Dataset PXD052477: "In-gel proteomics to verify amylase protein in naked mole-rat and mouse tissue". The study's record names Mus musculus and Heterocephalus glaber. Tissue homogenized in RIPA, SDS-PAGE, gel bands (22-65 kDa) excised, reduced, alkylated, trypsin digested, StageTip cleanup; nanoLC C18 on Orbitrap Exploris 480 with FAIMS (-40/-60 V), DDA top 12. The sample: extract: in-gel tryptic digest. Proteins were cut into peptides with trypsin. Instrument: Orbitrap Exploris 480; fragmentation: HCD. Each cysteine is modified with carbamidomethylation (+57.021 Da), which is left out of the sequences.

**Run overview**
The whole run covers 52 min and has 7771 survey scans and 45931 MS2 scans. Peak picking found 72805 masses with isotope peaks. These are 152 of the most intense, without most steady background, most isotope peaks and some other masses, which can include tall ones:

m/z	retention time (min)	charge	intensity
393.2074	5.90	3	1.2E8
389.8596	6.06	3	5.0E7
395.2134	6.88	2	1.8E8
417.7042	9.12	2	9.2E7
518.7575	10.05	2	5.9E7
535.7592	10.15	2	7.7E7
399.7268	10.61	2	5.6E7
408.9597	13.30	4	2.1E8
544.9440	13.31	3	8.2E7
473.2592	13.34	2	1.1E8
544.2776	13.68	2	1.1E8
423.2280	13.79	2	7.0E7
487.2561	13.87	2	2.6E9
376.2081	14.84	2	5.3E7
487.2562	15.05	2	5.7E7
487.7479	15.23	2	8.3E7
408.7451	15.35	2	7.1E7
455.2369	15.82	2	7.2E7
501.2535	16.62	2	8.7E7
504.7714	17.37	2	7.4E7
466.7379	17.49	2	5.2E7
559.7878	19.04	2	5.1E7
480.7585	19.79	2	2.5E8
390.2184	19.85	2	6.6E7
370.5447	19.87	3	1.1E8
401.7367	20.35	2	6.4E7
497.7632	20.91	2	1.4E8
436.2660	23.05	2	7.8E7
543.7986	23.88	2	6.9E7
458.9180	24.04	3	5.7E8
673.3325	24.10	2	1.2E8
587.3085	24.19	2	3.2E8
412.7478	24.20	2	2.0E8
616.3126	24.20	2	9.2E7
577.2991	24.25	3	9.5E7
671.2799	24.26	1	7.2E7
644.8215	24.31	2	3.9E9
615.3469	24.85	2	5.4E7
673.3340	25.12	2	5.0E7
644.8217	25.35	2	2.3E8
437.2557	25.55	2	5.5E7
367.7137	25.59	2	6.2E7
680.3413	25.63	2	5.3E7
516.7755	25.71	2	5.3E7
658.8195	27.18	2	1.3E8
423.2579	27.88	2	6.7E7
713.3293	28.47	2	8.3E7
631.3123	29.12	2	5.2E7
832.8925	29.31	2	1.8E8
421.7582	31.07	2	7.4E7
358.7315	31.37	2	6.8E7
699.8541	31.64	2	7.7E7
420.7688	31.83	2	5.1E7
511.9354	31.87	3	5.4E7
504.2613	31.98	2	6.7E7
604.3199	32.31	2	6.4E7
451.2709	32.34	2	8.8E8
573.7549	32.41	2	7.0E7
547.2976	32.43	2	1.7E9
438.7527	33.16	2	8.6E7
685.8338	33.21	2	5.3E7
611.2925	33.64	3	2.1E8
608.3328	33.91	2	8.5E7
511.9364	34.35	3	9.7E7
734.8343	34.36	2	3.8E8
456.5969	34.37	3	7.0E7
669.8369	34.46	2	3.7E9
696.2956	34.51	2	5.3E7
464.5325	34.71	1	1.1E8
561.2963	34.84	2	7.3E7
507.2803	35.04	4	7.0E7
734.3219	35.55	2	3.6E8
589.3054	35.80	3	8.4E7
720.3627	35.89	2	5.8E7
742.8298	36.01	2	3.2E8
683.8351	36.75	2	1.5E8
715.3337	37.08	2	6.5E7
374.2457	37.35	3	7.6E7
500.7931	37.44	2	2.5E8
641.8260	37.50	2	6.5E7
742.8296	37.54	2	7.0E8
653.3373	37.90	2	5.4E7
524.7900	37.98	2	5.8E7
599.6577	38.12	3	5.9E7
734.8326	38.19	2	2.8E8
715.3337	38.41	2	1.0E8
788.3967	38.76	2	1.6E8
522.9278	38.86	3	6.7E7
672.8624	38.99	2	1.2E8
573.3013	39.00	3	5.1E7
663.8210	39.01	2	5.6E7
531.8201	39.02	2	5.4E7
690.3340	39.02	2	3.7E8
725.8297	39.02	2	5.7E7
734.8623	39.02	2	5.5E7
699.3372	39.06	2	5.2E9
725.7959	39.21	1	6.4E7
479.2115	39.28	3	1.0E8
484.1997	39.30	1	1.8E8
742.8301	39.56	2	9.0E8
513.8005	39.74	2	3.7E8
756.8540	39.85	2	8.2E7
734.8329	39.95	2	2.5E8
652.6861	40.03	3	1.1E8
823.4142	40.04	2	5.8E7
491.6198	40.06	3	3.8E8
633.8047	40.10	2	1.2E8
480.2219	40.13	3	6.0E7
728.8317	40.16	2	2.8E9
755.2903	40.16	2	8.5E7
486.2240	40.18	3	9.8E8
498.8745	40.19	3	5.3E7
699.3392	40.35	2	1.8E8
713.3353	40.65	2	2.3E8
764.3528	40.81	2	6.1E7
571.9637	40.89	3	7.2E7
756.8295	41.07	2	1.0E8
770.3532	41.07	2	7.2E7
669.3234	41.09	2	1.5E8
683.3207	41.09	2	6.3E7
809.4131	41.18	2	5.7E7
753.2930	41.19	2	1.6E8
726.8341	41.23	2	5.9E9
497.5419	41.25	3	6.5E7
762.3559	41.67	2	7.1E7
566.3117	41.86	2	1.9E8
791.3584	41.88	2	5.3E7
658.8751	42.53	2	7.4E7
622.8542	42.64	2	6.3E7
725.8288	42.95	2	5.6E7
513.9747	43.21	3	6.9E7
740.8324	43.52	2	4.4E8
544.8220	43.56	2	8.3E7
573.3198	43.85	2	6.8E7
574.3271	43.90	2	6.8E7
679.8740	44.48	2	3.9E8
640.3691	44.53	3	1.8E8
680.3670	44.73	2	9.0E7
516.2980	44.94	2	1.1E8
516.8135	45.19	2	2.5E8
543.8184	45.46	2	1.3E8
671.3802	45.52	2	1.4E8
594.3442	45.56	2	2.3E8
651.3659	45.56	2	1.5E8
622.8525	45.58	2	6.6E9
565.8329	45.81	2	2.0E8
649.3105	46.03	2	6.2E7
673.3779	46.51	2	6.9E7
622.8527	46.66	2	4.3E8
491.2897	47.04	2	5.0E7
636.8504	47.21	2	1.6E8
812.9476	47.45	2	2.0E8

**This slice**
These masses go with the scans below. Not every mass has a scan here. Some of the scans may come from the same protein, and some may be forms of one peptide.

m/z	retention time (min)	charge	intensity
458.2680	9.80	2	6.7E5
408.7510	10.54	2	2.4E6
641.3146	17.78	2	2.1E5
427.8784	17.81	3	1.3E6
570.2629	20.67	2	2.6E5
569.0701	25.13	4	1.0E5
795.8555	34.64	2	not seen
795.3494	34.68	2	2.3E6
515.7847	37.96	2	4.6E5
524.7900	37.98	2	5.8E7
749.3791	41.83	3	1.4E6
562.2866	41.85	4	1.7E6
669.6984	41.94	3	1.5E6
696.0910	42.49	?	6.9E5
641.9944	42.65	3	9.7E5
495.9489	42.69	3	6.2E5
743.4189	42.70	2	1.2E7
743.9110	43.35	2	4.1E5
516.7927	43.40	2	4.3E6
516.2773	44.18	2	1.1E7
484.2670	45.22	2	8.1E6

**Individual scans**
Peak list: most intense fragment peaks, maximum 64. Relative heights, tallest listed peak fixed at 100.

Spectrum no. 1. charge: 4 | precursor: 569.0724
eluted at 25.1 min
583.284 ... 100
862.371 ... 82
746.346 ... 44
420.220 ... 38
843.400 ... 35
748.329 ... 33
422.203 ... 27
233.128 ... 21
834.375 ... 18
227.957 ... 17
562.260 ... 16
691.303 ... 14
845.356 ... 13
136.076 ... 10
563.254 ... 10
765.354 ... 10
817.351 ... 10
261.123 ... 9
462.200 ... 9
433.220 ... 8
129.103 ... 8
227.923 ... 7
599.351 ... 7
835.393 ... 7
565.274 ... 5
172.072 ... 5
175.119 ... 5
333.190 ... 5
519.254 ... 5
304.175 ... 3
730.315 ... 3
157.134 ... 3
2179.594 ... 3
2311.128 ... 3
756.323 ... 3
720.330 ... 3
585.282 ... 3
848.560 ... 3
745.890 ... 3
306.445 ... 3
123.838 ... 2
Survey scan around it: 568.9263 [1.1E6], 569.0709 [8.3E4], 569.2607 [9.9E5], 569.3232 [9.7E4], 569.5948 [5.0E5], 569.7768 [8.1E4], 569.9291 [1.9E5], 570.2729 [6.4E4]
Rank 1: no peptide assigned
Several fragments fit a peptide of similar m/z: RFEEEGNPYYSSAR (3+), giving y1 175.119, b2 304.175, y3 333.190, y4 420.220, b3 433.220, b4 562.260, y5 583.284, b5 691.303, y6 746.346, b6 748.329, y7 843.400, b7 862.371

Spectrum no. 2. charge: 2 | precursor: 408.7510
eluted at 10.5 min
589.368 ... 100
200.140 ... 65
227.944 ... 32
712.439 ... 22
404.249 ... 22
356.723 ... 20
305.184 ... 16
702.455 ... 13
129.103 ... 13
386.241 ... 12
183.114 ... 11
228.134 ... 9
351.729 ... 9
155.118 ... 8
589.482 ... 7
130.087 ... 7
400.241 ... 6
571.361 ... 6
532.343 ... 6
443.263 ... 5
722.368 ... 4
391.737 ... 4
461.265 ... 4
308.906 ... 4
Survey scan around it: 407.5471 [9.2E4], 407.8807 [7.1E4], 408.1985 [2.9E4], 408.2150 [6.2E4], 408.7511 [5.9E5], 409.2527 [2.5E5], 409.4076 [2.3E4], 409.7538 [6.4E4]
Rank 1: NLGKVGTK - 99%
Explained peaks: {"305.184": "y3", "404.249": "y4", "532.343": "y5", "589.368": "y6", "702.455": "y7", "351.729": "y7(2+)", "228.134": "b2", "129.103": "y1-H2O", "130.087": "y1-NH3", "386.241": "y4-H2O", "571.361": "y6-H2O", "200.140": "a2", "400.241": "parent-NH3(2+)"}

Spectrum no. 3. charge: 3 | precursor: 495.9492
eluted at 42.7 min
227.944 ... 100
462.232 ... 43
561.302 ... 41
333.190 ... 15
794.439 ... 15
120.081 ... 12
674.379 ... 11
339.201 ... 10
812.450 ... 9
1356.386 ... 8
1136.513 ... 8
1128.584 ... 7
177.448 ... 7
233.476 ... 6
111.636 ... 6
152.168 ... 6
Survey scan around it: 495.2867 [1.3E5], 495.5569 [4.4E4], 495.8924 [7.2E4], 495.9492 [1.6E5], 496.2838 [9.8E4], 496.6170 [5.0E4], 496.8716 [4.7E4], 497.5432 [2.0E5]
Rank 1: IPQISTATLVEASR - 90%
Explained peaks: {"333.190": "y3", "462.232": "y4", "561.302": "y5", "674.379": "y6", "339.201": "b3", "812.450": "b8", "794.439": "b8-H2O"}

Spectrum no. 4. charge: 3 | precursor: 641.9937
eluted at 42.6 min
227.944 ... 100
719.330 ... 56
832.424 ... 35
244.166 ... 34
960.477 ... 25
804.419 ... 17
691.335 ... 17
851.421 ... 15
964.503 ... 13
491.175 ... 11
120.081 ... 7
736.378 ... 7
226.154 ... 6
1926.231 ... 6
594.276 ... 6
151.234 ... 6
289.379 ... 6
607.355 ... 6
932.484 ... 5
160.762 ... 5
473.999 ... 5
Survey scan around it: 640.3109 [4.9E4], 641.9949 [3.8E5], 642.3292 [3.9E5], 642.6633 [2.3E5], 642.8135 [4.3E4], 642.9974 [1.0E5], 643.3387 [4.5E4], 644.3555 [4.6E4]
Rank 1: RPCFSALQLDETYVPK - 90%
Explained peaks: {"244.166": "y2", "607.355": "y5", "736.378": "y6", "851.421": "y7", "964.503": "y8", "719.330": "b6", "832.424": "b7", "960.477": "b8", "226.154": "y2-H2O", "691.335": "a6", "804.419": "a7", "932.484": "a8", "120.081": "Imm-F"}

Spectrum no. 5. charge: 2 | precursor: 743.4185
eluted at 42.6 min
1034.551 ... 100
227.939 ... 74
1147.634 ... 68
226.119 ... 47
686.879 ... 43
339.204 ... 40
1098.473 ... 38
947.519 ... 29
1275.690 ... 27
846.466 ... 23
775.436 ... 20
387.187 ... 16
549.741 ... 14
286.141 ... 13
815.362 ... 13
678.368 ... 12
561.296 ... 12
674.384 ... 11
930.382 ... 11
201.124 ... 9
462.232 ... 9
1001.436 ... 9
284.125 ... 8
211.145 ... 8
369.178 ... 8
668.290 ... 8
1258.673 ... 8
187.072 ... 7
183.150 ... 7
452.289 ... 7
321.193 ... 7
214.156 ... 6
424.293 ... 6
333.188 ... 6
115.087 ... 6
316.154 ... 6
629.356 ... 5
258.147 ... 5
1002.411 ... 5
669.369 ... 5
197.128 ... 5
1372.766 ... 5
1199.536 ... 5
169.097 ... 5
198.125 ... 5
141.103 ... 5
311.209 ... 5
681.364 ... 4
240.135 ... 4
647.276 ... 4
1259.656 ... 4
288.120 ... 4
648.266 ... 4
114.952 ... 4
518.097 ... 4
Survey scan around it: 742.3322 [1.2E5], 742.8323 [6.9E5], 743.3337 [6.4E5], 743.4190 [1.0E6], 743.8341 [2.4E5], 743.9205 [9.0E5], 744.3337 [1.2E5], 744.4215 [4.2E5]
The same neutral mass as scan 3, at another charge and at about the same time. Recurring here: scan 3's b3, y3, y4, y5 and y6.
Rank 1: IPQISTATLVEASR - 99%
Explained peaks: {"333.188": "y3", "462.232": "y4", "561.296": "y5", "674.384": "y6", "775.436": "y7", "846.466": "y8", "947.519": "y9", "1034.551": "y10", "1147.634": "y11", "1275.690": "y12", "1372.766": "y13", "686.879": "y13(2+)", "211.145": "b2", "339.204": "b3", "452.289": "b4", "1258.673": "y12-NH3", "629.356": "y12-H2O(2+)", "678.368": "y13-NH3(2+)", "321.193": "b3-H2O", "183.150": "a2", "311.209": "a3", "424.293": "a4", "198.125": "internal PQ-CO", "201.124": "internal IS", "226.119": "internal PQ", "288.120": "internal EAS", "387.187": "internal VEAS"}

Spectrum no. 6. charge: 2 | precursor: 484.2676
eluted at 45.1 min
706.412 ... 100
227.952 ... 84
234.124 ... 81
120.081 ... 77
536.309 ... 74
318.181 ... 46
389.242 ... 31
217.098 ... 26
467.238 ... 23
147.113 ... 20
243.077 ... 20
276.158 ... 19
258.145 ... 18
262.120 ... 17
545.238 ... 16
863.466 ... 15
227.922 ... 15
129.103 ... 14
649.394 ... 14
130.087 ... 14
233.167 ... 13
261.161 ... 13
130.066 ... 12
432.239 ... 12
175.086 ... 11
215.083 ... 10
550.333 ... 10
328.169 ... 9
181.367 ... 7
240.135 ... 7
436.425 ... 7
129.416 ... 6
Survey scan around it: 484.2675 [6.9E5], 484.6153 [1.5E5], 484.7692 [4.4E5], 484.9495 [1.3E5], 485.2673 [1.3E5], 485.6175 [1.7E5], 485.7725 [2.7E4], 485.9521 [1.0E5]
Rank 1: NFGIFLEK - 99%
Explained peaks: {"147.113": "y1", "276.158": "y2", "389.242": "y3", "536.309": "y4", "649.394": "y5", "706.412": "y6", "262.120": "b2", "129.103": "y1-H2O", "130.087": "y1-NH3", "258.145": "y2-H2O", "234.124": "a2", "233.167": "internal IF-CO", "261.161": "internal IF", "318.181": "internal FGI", "120.081": "Imm-F"}

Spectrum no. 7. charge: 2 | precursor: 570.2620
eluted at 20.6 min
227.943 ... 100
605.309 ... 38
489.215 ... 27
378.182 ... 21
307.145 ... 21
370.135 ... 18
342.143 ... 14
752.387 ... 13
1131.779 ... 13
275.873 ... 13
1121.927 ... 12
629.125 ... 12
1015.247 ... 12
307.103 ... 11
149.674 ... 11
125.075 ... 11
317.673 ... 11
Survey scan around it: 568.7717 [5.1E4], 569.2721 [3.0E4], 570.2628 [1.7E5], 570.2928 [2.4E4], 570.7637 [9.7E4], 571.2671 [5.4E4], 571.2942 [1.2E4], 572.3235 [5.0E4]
Rank 1: EGSNFVQACK - 90%
Explained peaks: {"307.145": "y2", "378.182": "y3", "605.309": "y5", "752.387": "y6", "489.215": "y4-NH3", "370.135": "b4-H2O"}

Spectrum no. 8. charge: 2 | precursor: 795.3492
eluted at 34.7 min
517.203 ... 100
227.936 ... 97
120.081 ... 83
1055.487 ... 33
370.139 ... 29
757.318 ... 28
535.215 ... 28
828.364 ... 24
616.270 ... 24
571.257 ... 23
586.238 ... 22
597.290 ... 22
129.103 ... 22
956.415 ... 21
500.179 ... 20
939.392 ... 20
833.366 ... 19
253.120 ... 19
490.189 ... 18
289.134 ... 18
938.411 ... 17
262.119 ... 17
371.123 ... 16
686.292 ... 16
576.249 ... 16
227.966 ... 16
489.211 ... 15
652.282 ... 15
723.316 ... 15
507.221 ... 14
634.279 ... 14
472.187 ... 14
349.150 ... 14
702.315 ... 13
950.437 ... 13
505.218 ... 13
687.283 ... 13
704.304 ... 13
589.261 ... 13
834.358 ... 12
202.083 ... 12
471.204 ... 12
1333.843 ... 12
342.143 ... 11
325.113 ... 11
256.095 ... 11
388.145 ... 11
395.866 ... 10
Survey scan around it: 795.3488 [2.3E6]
Against scan 7, this peptide measures about 450.17 Da heavier. Moved by the same mass: that scan's y2 to 757.318 (y6 here), y3 to 828.364 (y7 here), y5 to 1055.487 (y9 here).
Rank 1: EGSNFVQACKDTFS - 99%
Explained peaks: {"253.120": "y2", "597.290": "y5", "757.318": "y6", "828.364": "y7", "956.415": "y8", "1055.487": "y9", "702.315": "y12(2+)", "388.145": "b4", "535.215": "b5", "634.279": "b6", "833.366": "b8", "938.411": "y8-H2O", "939.392": "y8-NH3", "256.095": "b3-H2O", "370.139": "b4-H2O", "371.123": "b4-NH3", "517.203": "b5-H2O", "616.270": "b6-H2O", "507.221": "a5", "202.083": "internal SN", "262.119": "internal NF", "289.134": "internal CK", "349.150": "internal SNF", "120.081": "Imm-F"}

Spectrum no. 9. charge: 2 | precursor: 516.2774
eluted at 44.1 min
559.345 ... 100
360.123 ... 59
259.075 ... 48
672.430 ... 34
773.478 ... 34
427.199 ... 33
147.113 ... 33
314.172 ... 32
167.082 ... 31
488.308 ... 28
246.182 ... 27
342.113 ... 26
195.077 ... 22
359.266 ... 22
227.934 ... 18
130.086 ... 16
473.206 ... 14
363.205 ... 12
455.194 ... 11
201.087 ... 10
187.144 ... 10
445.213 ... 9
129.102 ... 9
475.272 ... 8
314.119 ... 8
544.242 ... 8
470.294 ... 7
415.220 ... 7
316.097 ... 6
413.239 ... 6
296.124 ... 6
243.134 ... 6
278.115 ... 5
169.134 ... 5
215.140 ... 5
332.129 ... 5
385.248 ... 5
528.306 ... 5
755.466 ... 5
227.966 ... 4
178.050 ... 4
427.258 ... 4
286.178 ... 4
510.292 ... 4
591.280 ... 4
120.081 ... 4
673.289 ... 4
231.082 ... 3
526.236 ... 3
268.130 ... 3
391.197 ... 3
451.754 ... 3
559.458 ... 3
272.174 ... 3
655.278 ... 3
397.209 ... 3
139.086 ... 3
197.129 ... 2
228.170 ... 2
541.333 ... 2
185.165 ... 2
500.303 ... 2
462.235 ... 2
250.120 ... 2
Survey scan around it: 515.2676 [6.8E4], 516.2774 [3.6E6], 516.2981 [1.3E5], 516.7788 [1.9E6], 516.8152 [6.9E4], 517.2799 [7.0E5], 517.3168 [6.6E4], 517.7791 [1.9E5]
Rank 1: [Gln->pyro-Glu]-QM[Oxidation]TLAELVK - 99%
Explained peaks: {"147.113": "y1", "246.182": "y2", "359.266": "y3", "488.308": "y4", "559.345": "y5", "672.430": "y6", "773.478": "y7", "259.075": "b2", "360.123": "b3", "473.206": "b4", "544.242": "b5", "673.289": "b6", "129.102": "y1-H2O", "130.086": "y1-NH3", "228.170": "y2-H2O", "470.294": "y4-H2O", "541.333": "y5-H2O", "755.466": "y7-H2O", "451.754": "y8-H2O(2+)", "195.077": "b2-CH4SO", "296.124": "b3-CH4SO", "342.113": "b3-H2O", "455.194": "b4-H2O", "526.236": "b5-H2O", "655.278": "b6-H2O", "231.082": "a2", "332.129": "a3", "445.213": "a4", "187.144": "internal TL-CO", "197.129": "internal TL-H2O", "201.087": "internal AE", "215.140": "internal TL", "243.134": "internal EL", "286.178": "internal TLA", "314.172": "internal LAE", "413.239": "internal AELV", "415.220": "internal TLAE", "427.258": "internal LAEL"}

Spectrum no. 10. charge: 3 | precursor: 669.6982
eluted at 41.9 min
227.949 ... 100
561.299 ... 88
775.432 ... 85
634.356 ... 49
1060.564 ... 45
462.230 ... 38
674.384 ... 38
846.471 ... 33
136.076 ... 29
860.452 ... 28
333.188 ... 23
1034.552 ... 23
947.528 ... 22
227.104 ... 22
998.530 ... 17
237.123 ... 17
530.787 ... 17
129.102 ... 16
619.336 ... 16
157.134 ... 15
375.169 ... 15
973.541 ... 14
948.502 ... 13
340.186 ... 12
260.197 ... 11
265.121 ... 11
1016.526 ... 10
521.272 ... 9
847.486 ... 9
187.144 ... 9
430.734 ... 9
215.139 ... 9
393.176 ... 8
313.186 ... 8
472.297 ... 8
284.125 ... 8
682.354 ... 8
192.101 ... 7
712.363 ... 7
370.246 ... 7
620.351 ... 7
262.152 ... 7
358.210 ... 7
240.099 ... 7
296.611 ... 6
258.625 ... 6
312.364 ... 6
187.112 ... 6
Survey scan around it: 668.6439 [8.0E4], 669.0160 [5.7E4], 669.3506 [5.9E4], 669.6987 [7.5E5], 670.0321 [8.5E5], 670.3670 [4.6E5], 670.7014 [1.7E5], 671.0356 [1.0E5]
Relative to scan 3, the neutral mass is about 521.25 Da heavier. Recurring here: that scan's y3, y4, y5 and y6. Shifted by that mass: scan 3's b3 to 860.452 (b7 here).
Rank 1: YTQKIPQ[Deamidated]ISTATLVEASR - 95%
Explained peaks: {"262.152": "y2", "333.188": "y3", "462.230": "y4", "561.299": "y5", "674.384": "y6", "775.432": "y7", "846.471": "y8", "947.528": "y9", "1034.552": "y10", "265.121": "b2", "393.176": "b3", "521.272": "b4", "634.356": "b5", "860.452": "b7", "430.734": "b7(2+)", "973.541": "b8", "1060.564": "b9", "530.787": "b9(2+)", "1016.526": "y10-H2O", "375.169": "b3-H2O", "237.123": "a2", "187.144": "internal TL-CO", "215.139": "internal TL", "227.104": "internal PQ[Deamidated]", "340.186": "internal IPQ[Deamidated]", "358.210": "internal TQK", "370.246": "internal QKI", "136.076": "Imm-Y"}

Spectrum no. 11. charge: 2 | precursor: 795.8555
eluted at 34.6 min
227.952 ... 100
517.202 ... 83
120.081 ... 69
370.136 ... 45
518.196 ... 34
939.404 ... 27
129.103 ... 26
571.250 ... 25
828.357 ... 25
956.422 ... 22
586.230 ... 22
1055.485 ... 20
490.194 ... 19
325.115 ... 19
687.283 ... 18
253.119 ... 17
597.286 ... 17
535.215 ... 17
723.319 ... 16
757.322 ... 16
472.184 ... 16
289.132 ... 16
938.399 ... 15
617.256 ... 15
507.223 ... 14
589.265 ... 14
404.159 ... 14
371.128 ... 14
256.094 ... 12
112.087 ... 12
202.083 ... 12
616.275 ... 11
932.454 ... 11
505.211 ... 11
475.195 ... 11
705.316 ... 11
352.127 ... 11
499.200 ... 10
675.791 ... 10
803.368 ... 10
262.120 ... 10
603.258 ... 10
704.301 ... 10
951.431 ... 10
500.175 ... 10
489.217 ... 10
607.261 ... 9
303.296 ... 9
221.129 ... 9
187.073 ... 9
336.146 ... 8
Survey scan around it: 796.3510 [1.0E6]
Rank 1: EGSNFVQACKDTFS as its M+1 isotope - 99%
Explained peaks: {"253.119": "y2", "597.286": "y5", "757.322": "y6", "828.357": "y7", "956.422": "y8", "1055.485": "y9", "187.073": "b2", "535.215": "b5", "938.399": "y8-H2O", "256.094": "b3-H2O", "370.136": "b4-H2O", "517.202": "b5-H2O", "518.196": "b5-NH3", "616.275": "b6-H2O", "617.256": "b6-NH3", "507.223": "a5", "202.083": "internal SN", "262.120": "internal NF", "289.132": "internal CK", "404.159": "internal CKD", "475.195": "internal ACKD", "505.211": "internal CKDT", "120.081": "Imm-F", "939.404": "y8-H2O isotope"}

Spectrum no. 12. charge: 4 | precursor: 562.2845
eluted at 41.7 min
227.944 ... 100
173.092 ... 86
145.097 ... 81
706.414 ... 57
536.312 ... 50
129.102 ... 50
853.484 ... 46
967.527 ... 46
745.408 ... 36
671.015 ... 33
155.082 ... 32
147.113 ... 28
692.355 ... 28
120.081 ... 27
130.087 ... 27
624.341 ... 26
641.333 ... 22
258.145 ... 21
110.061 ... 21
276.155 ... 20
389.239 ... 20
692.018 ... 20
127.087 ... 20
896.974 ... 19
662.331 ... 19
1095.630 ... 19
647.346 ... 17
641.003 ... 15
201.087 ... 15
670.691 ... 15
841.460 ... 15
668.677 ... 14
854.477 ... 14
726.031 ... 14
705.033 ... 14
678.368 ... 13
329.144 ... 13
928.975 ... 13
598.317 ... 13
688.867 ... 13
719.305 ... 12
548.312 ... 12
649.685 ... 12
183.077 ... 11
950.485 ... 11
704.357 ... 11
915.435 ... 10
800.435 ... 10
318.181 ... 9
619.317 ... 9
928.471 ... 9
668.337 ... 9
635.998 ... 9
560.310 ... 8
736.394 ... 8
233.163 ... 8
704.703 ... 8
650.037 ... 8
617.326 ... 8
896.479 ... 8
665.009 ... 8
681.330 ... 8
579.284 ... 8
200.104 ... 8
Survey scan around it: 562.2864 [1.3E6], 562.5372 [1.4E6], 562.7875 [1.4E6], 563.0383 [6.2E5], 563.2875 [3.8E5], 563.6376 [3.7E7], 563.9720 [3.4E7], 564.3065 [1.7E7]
Compared with scan 6, the neutral mass is about 1278.59 Da heavier. Recurring here: that scan's y1, y2, y3, y4 and y6.
Rank 1: ATAEQM[Oxidation]KDIM[Oxidation]KNFGIFLEK - 99%
Explained peaks: {"147.113": "y1", "276.155": "y2", "389.239": "y3", "536.312": "y4", "706.414": "y6", "853.484": "y7", "967.527": "y8", "1095.630": "y9", "548.312": "y9(2+)", "678.368": "y11(2+)", "668.337": "y16(3+)", "692.018": "y17(3+)", "173.092": "b2", "129.102": "y1-H2O", "130.087": "y1-NH3", "258.145": "y2-H2O", "950.485": "y8-NH3", "928.471": "y15-H2O(2+)", "928.975": "y15-NH3(2+)", "155.082": "b2-H2O", "145.097": "a2", "183.077": "internal AE-H2O", "201.087": "internal AE", "318.181": "internal FGI", "329.144": "internal AEQ", "120.081": "Imm-F", "668.677": "y16(3+) isotope", "692.355": "y17(3+) isotope"}

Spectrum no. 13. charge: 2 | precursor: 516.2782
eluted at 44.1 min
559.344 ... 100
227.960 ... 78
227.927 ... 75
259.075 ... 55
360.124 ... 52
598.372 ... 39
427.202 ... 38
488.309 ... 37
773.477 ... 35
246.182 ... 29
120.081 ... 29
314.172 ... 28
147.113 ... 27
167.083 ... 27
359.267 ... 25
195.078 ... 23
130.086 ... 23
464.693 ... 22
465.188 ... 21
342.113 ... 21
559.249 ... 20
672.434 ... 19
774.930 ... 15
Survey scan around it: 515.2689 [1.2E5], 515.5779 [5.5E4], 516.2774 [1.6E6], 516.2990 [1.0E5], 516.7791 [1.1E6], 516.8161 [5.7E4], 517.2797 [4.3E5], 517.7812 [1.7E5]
The same precursor as scan 9 and at about the same time. Shared peaks include scan 9's b3, y1, y2, y3, y4, y5, y6 and y7.
Rank 1: [Gln->pyro-Glu]-QM[Oxidation]TLAELVK - 99%
Explained peaks: {"147.113": "y1", "246.182": "y2", "359.267": "y3", "488.309": "y4", "559.344": "y5", "672.434": "y6", "773.477": "y7", "259.075": "b2", "360.124": "b3", "130.086": "y1-NH3", "195.078": "b2-CH4SO", "342.113": "b3-H2O", "314.172": "internal LAE"}

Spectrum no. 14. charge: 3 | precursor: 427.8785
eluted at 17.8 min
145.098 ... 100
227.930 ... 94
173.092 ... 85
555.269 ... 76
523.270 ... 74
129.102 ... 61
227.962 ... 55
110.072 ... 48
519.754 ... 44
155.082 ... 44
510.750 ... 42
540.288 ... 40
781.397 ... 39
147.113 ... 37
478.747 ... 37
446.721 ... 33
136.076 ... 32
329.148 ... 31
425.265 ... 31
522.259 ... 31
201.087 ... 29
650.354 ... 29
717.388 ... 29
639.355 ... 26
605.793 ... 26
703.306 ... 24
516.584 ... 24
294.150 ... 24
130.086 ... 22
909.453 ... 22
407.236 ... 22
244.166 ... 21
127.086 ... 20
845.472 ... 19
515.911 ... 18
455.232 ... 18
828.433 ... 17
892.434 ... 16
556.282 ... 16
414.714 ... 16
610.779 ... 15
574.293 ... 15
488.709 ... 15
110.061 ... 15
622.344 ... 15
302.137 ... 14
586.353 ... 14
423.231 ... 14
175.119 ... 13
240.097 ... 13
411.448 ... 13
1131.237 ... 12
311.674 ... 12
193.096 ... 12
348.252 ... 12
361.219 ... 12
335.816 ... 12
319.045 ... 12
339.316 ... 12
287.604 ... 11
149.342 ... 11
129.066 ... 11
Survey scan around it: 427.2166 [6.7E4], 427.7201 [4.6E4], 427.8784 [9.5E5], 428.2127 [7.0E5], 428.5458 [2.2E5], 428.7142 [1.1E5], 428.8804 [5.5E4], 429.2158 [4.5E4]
Rank 1: ATAEQMKDIM[Oxidation]K - 99%
Explained peaks: {"147.113": "y1", "294.150": "y2", "407.236": "y3", "522.259": "y4", "650.354": "y5", "781.397": "y6", "909.453": "y7", "455.232": "y7(2+)", "519.754": "y8(2+)", "555.269": "y9(2+)", "605.793": "y10(2+)", "173.092": "b2", "129.102": "y1-H2O", "130.086": "y1-NH3", "586.353": "y5-CH4SO", "892.434": "y7-NH3", "423.231": "y7-CH4SO(2+)", "446.721": "y7-NH3(2+)", "510.750": "y8-H2O(2+)", "523.270": "y9-CH4SO(2+)", "155.082": "b2-H2O", "145.098": "a2", "201.087": "internal AE", "302.137": "internal TAE", "329.148": "internal AEQ"}

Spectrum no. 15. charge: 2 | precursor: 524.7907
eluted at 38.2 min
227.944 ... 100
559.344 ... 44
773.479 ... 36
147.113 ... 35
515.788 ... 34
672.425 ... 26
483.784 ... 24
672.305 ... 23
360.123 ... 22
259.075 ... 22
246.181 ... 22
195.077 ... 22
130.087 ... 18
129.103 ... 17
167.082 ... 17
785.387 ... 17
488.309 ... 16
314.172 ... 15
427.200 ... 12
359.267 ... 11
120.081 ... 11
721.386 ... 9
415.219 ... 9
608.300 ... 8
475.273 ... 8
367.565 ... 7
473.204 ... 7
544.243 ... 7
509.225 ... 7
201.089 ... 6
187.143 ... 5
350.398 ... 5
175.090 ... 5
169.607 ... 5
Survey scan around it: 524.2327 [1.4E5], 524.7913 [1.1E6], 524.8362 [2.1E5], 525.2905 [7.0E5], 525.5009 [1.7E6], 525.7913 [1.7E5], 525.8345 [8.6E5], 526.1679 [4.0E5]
Compared with scan 13, this peptide measures about 17.03 Da heavier. The peaks in common include that scan's y1, y2, y3, y4, y5, y6 and y7.
Rank 1: QM[Oxidation]TLAELVK - 99%
Explained peaks: {"147.113": "y1", "246.181": "y2", "359.267": "y3", "488.309": "y4", "559.344": "y5", "672.425": "y6", "773.479": "y7", "129.103": "y1-H2O", "130.087": "y1-NH3", "259.075": "b2-NH3", "360.123": "b3-NH3", "473.204": "b4-NH3", "544.243": "b5-NH3", "672.305": "b6-H2O", "785.387": "b7-H2O", "515.788": "parent-H2O(2+)", "201.089": "internal AE", "314.172": "internal LAE", "415.219": "internal TLAE"}

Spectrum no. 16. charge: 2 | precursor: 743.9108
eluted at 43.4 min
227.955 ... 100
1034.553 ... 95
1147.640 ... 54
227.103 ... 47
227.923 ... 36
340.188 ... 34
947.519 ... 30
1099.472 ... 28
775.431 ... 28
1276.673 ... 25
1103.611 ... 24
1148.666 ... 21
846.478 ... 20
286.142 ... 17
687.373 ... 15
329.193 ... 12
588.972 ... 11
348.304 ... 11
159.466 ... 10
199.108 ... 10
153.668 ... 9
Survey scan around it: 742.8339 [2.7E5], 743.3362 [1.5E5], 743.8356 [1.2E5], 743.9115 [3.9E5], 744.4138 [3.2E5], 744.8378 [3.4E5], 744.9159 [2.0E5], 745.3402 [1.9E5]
Compared with scan 5, the neutral mass is about 0.98 Da heavier. The peaks in common include scan 5's y7, y8, y9, y10 and y11. Shifted by that mass, divided by the ion's charge: that scan's b3 to 340.188, y12 to 1276.673, y13(2+) to 687.373.
Rank 1: IPQ[Deamidated]ISTATLVEASR - 99%
Explained peaks: {"775.431": "y7", "846.478": "y8", "947.519": "y9", "1034.553": "y10", "1147.640": "y11", "1276.673": "y12", "687.373": "y13(2+)", "340.188": "b3", "199.108": "internal PQ[Deamidated]-CO", "227.103": "internal PQ[Deamidated]"}

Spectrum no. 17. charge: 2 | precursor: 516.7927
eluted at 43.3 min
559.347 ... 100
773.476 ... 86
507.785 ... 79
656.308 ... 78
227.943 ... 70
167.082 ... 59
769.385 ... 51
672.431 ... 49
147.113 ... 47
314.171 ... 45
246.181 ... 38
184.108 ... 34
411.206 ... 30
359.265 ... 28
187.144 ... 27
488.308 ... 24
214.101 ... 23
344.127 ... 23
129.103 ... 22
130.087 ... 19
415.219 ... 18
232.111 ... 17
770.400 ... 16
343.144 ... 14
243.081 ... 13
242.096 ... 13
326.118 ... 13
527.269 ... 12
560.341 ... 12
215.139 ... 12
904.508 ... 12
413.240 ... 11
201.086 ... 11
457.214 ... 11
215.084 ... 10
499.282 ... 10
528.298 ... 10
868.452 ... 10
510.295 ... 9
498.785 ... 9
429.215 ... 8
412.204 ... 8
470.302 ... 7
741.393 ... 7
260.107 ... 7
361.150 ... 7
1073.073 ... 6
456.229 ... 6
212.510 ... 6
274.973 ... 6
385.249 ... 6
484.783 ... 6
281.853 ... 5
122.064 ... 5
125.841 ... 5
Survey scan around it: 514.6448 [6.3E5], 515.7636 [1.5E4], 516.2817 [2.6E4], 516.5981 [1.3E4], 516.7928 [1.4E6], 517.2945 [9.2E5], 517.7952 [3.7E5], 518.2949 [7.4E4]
Relative to scan 15, the neutral mass is about 16.00 Da lighter. Shared peaks include scan 15's y1, y2, y3, y4, y5, y6 and y7.
Rank 1: QMTLAELVK - 99%
Explained peaks: {"147.113": "y1", "246.181": "y2", "359.265": "y3", "488.308": "y4", "559.347": "y5", "672.431": "y6", "773.476": "y7", "904.508": "y8", "260.107": "b2", "361.150": "b3", "129.103": "y1-H2O", "130.087": "y1-NH3", "470.302": "y4-H2O", "242.096": "b2-H2O", "243.081": "b2-NH3", "343.144": "b3-H2O", "344.127": "b3-NH3", "456.229": "b4-H2O", "457.214": "b4-NH3", "527.269": "b5-H2O", "656.308": "b6-H2O", "769.385": "b7-H2O", "868.452": "b8-H2O", "232.111": "a2", "507.785": "parent-H2O(2+)", "187.144": "internal TL-CO", "201.086": "internal AE", "215.139": "internal TL", "314.171": "internal LAE", "413.240": "internal AELV", "415.219": "internal TLAE"}

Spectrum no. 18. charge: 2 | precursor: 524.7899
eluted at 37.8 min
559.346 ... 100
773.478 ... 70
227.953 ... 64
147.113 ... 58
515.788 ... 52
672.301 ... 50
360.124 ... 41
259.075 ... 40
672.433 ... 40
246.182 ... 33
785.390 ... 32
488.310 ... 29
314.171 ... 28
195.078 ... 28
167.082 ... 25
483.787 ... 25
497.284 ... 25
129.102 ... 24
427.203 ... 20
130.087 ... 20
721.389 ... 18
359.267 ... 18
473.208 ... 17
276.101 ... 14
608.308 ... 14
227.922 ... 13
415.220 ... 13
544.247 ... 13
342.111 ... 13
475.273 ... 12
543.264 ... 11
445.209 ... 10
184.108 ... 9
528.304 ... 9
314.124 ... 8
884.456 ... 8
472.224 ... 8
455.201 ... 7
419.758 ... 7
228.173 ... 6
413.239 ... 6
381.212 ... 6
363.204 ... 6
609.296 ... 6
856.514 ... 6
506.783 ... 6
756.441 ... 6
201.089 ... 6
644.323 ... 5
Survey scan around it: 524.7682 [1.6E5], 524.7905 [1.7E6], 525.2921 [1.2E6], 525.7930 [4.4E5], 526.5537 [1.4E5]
The same precursor as scan 15 and at about the same time. Recurring here: scan 15's y1, y2, y3, y4, y5, y6 and y7.
Rank 1: QM[Oxidation]TLAELVK - 99%
Explained peaks: {"147.113": "y1", "246.182": "y2", "359.267": "y3", "488.310": "y4", "559.346": "y5", "672.433": "y6", "773.478": "y7", "276.101": "b2", "129.102": "y1-H2O", "130.087": "y1-NH3", "228.173": "y2-H2O", "856.514": "y8-CH4SO", "259.075": "b2-NH3", "360.124": "b3-NH3", "472.224": "b4-H2O", "473.208": "b4-NH3", "543.264": "b5-H2O", "544.247": "b5-NH3", "672.301": "b6-H2O", "785.390": "b7-H2O", "884.456": "b8-H2O", "515.788": "parent-H2O(2+)", "201.089": "internal AE", "314.171": "internal LAE", "413.239": "internal AELV", "415.220": "internal TLAE"}

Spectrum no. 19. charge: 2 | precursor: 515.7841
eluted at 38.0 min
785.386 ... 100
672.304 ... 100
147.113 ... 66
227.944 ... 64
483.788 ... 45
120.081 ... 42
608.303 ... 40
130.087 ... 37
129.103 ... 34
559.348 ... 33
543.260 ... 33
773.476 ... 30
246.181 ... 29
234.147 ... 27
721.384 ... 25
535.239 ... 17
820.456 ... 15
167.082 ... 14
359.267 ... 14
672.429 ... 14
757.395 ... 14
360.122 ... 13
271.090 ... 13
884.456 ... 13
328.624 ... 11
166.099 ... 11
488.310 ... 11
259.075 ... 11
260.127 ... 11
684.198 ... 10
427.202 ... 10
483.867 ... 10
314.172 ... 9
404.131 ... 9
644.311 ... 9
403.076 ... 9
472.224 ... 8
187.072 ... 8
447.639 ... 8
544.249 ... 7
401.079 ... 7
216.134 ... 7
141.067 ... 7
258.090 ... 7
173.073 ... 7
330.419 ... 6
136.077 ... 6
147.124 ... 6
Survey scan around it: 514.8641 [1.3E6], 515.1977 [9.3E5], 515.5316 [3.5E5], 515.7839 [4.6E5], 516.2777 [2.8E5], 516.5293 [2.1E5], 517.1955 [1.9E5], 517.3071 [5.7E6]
Relative to scan 18, the neutral mass is about 18.01 Da lighter. Recurring here: that scan's y1, y2, y3, y4, y5 and y6.
Rank 1: QM[Oxidation]T[Dehydrated]LAELVK - 80%; alternatively other - 20%
Explained peaks: {"147.113": "y1", "246.181": "y2", "359.267": "y3", "488.310": "y4", "559.348": "y5", "672.429": "y6", "472.224": "b4", "543.260": "b5", "672.304": "b6", "785.386": "b7", "884.456": "b8", "129.103": "y1-H2O", "130.087": "y1-NH3", "258.090": "b2-H2O", "259.075": "b2-NH3", "608.303": "b6-CH4SO", "721.384": "b7-CH4SO", "820.456": "b8-CH4SO", "644.311": "a6", "757.395": "a7", "483.788": "parent-CH4SO(2+)", "314.172": "internal LAE"}

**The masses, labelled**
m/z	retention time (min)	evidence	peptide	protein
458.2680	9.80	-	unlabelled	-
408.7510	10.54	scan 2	NLGKVGTK	Alb
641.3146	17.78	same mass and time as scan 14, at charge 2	ATAEQMKDIM[Oxidation]K	Alb
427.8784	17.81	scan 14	ATAEQMKDIM[Oxidation]K	Alb
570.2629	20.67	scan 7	EGSNFVQACK	Alb
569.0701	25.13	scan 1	unlabelled	-
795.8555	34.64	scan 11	EGSNFVQACKDTFS as its M+1 isotope	Alb
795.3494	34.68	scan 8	EGSNFVQACKDTFS	Alb
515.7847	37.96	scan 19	QM[Oxidation]T[Dehydrated]LAELVK (uncertain)	Alb, if the peptide is right
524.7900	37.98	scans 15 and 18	QM[Oxidation]TLAELVK	Alb
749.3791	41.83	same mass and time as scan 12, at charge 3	ATAEQM[Oxidation]KDIM[Oxidation]KNFGIFLEK	Alb
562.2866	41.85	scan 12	ATAEQM[Oxidation]KDIM[Oxidation]KNFGIFLEK	Alb
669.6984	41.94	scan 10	YTQKIPQ[Deamidated]ISTATLVEASR	Alb
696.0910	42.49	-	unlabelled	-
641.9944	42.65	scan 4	RPCFSALQLDETYVPK	Alb
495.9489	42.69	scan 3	IPQISTATLVEASR	Alb
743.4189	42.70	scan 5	IPQISTATLVEASR	Alb
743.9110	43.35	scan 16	IPQ[Deamidated]ISTATLVEASR	Alb
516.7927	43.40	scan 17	QMTLAELVK	Alb
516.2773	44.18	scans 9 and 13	[Gln->pyro-Glu]-QM[Oxidation]TLAELVK	Alb
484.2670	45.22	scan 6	NFGIFLEK	Alb

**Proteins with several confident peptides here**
- Scans 2, 3, 4, 5, 6, 7, 8, 9, 10, 11, 12, 13, 14, 15, 16, 17 and 18: 10 peptides of Albumin (Alb, A0AAX6NVW4, Heterocephalus glaber). These scans cover residues 449-474, 523-538, 564-572, 577-595 and 609-622 of its 622 residues. Scan 19 may belong here too.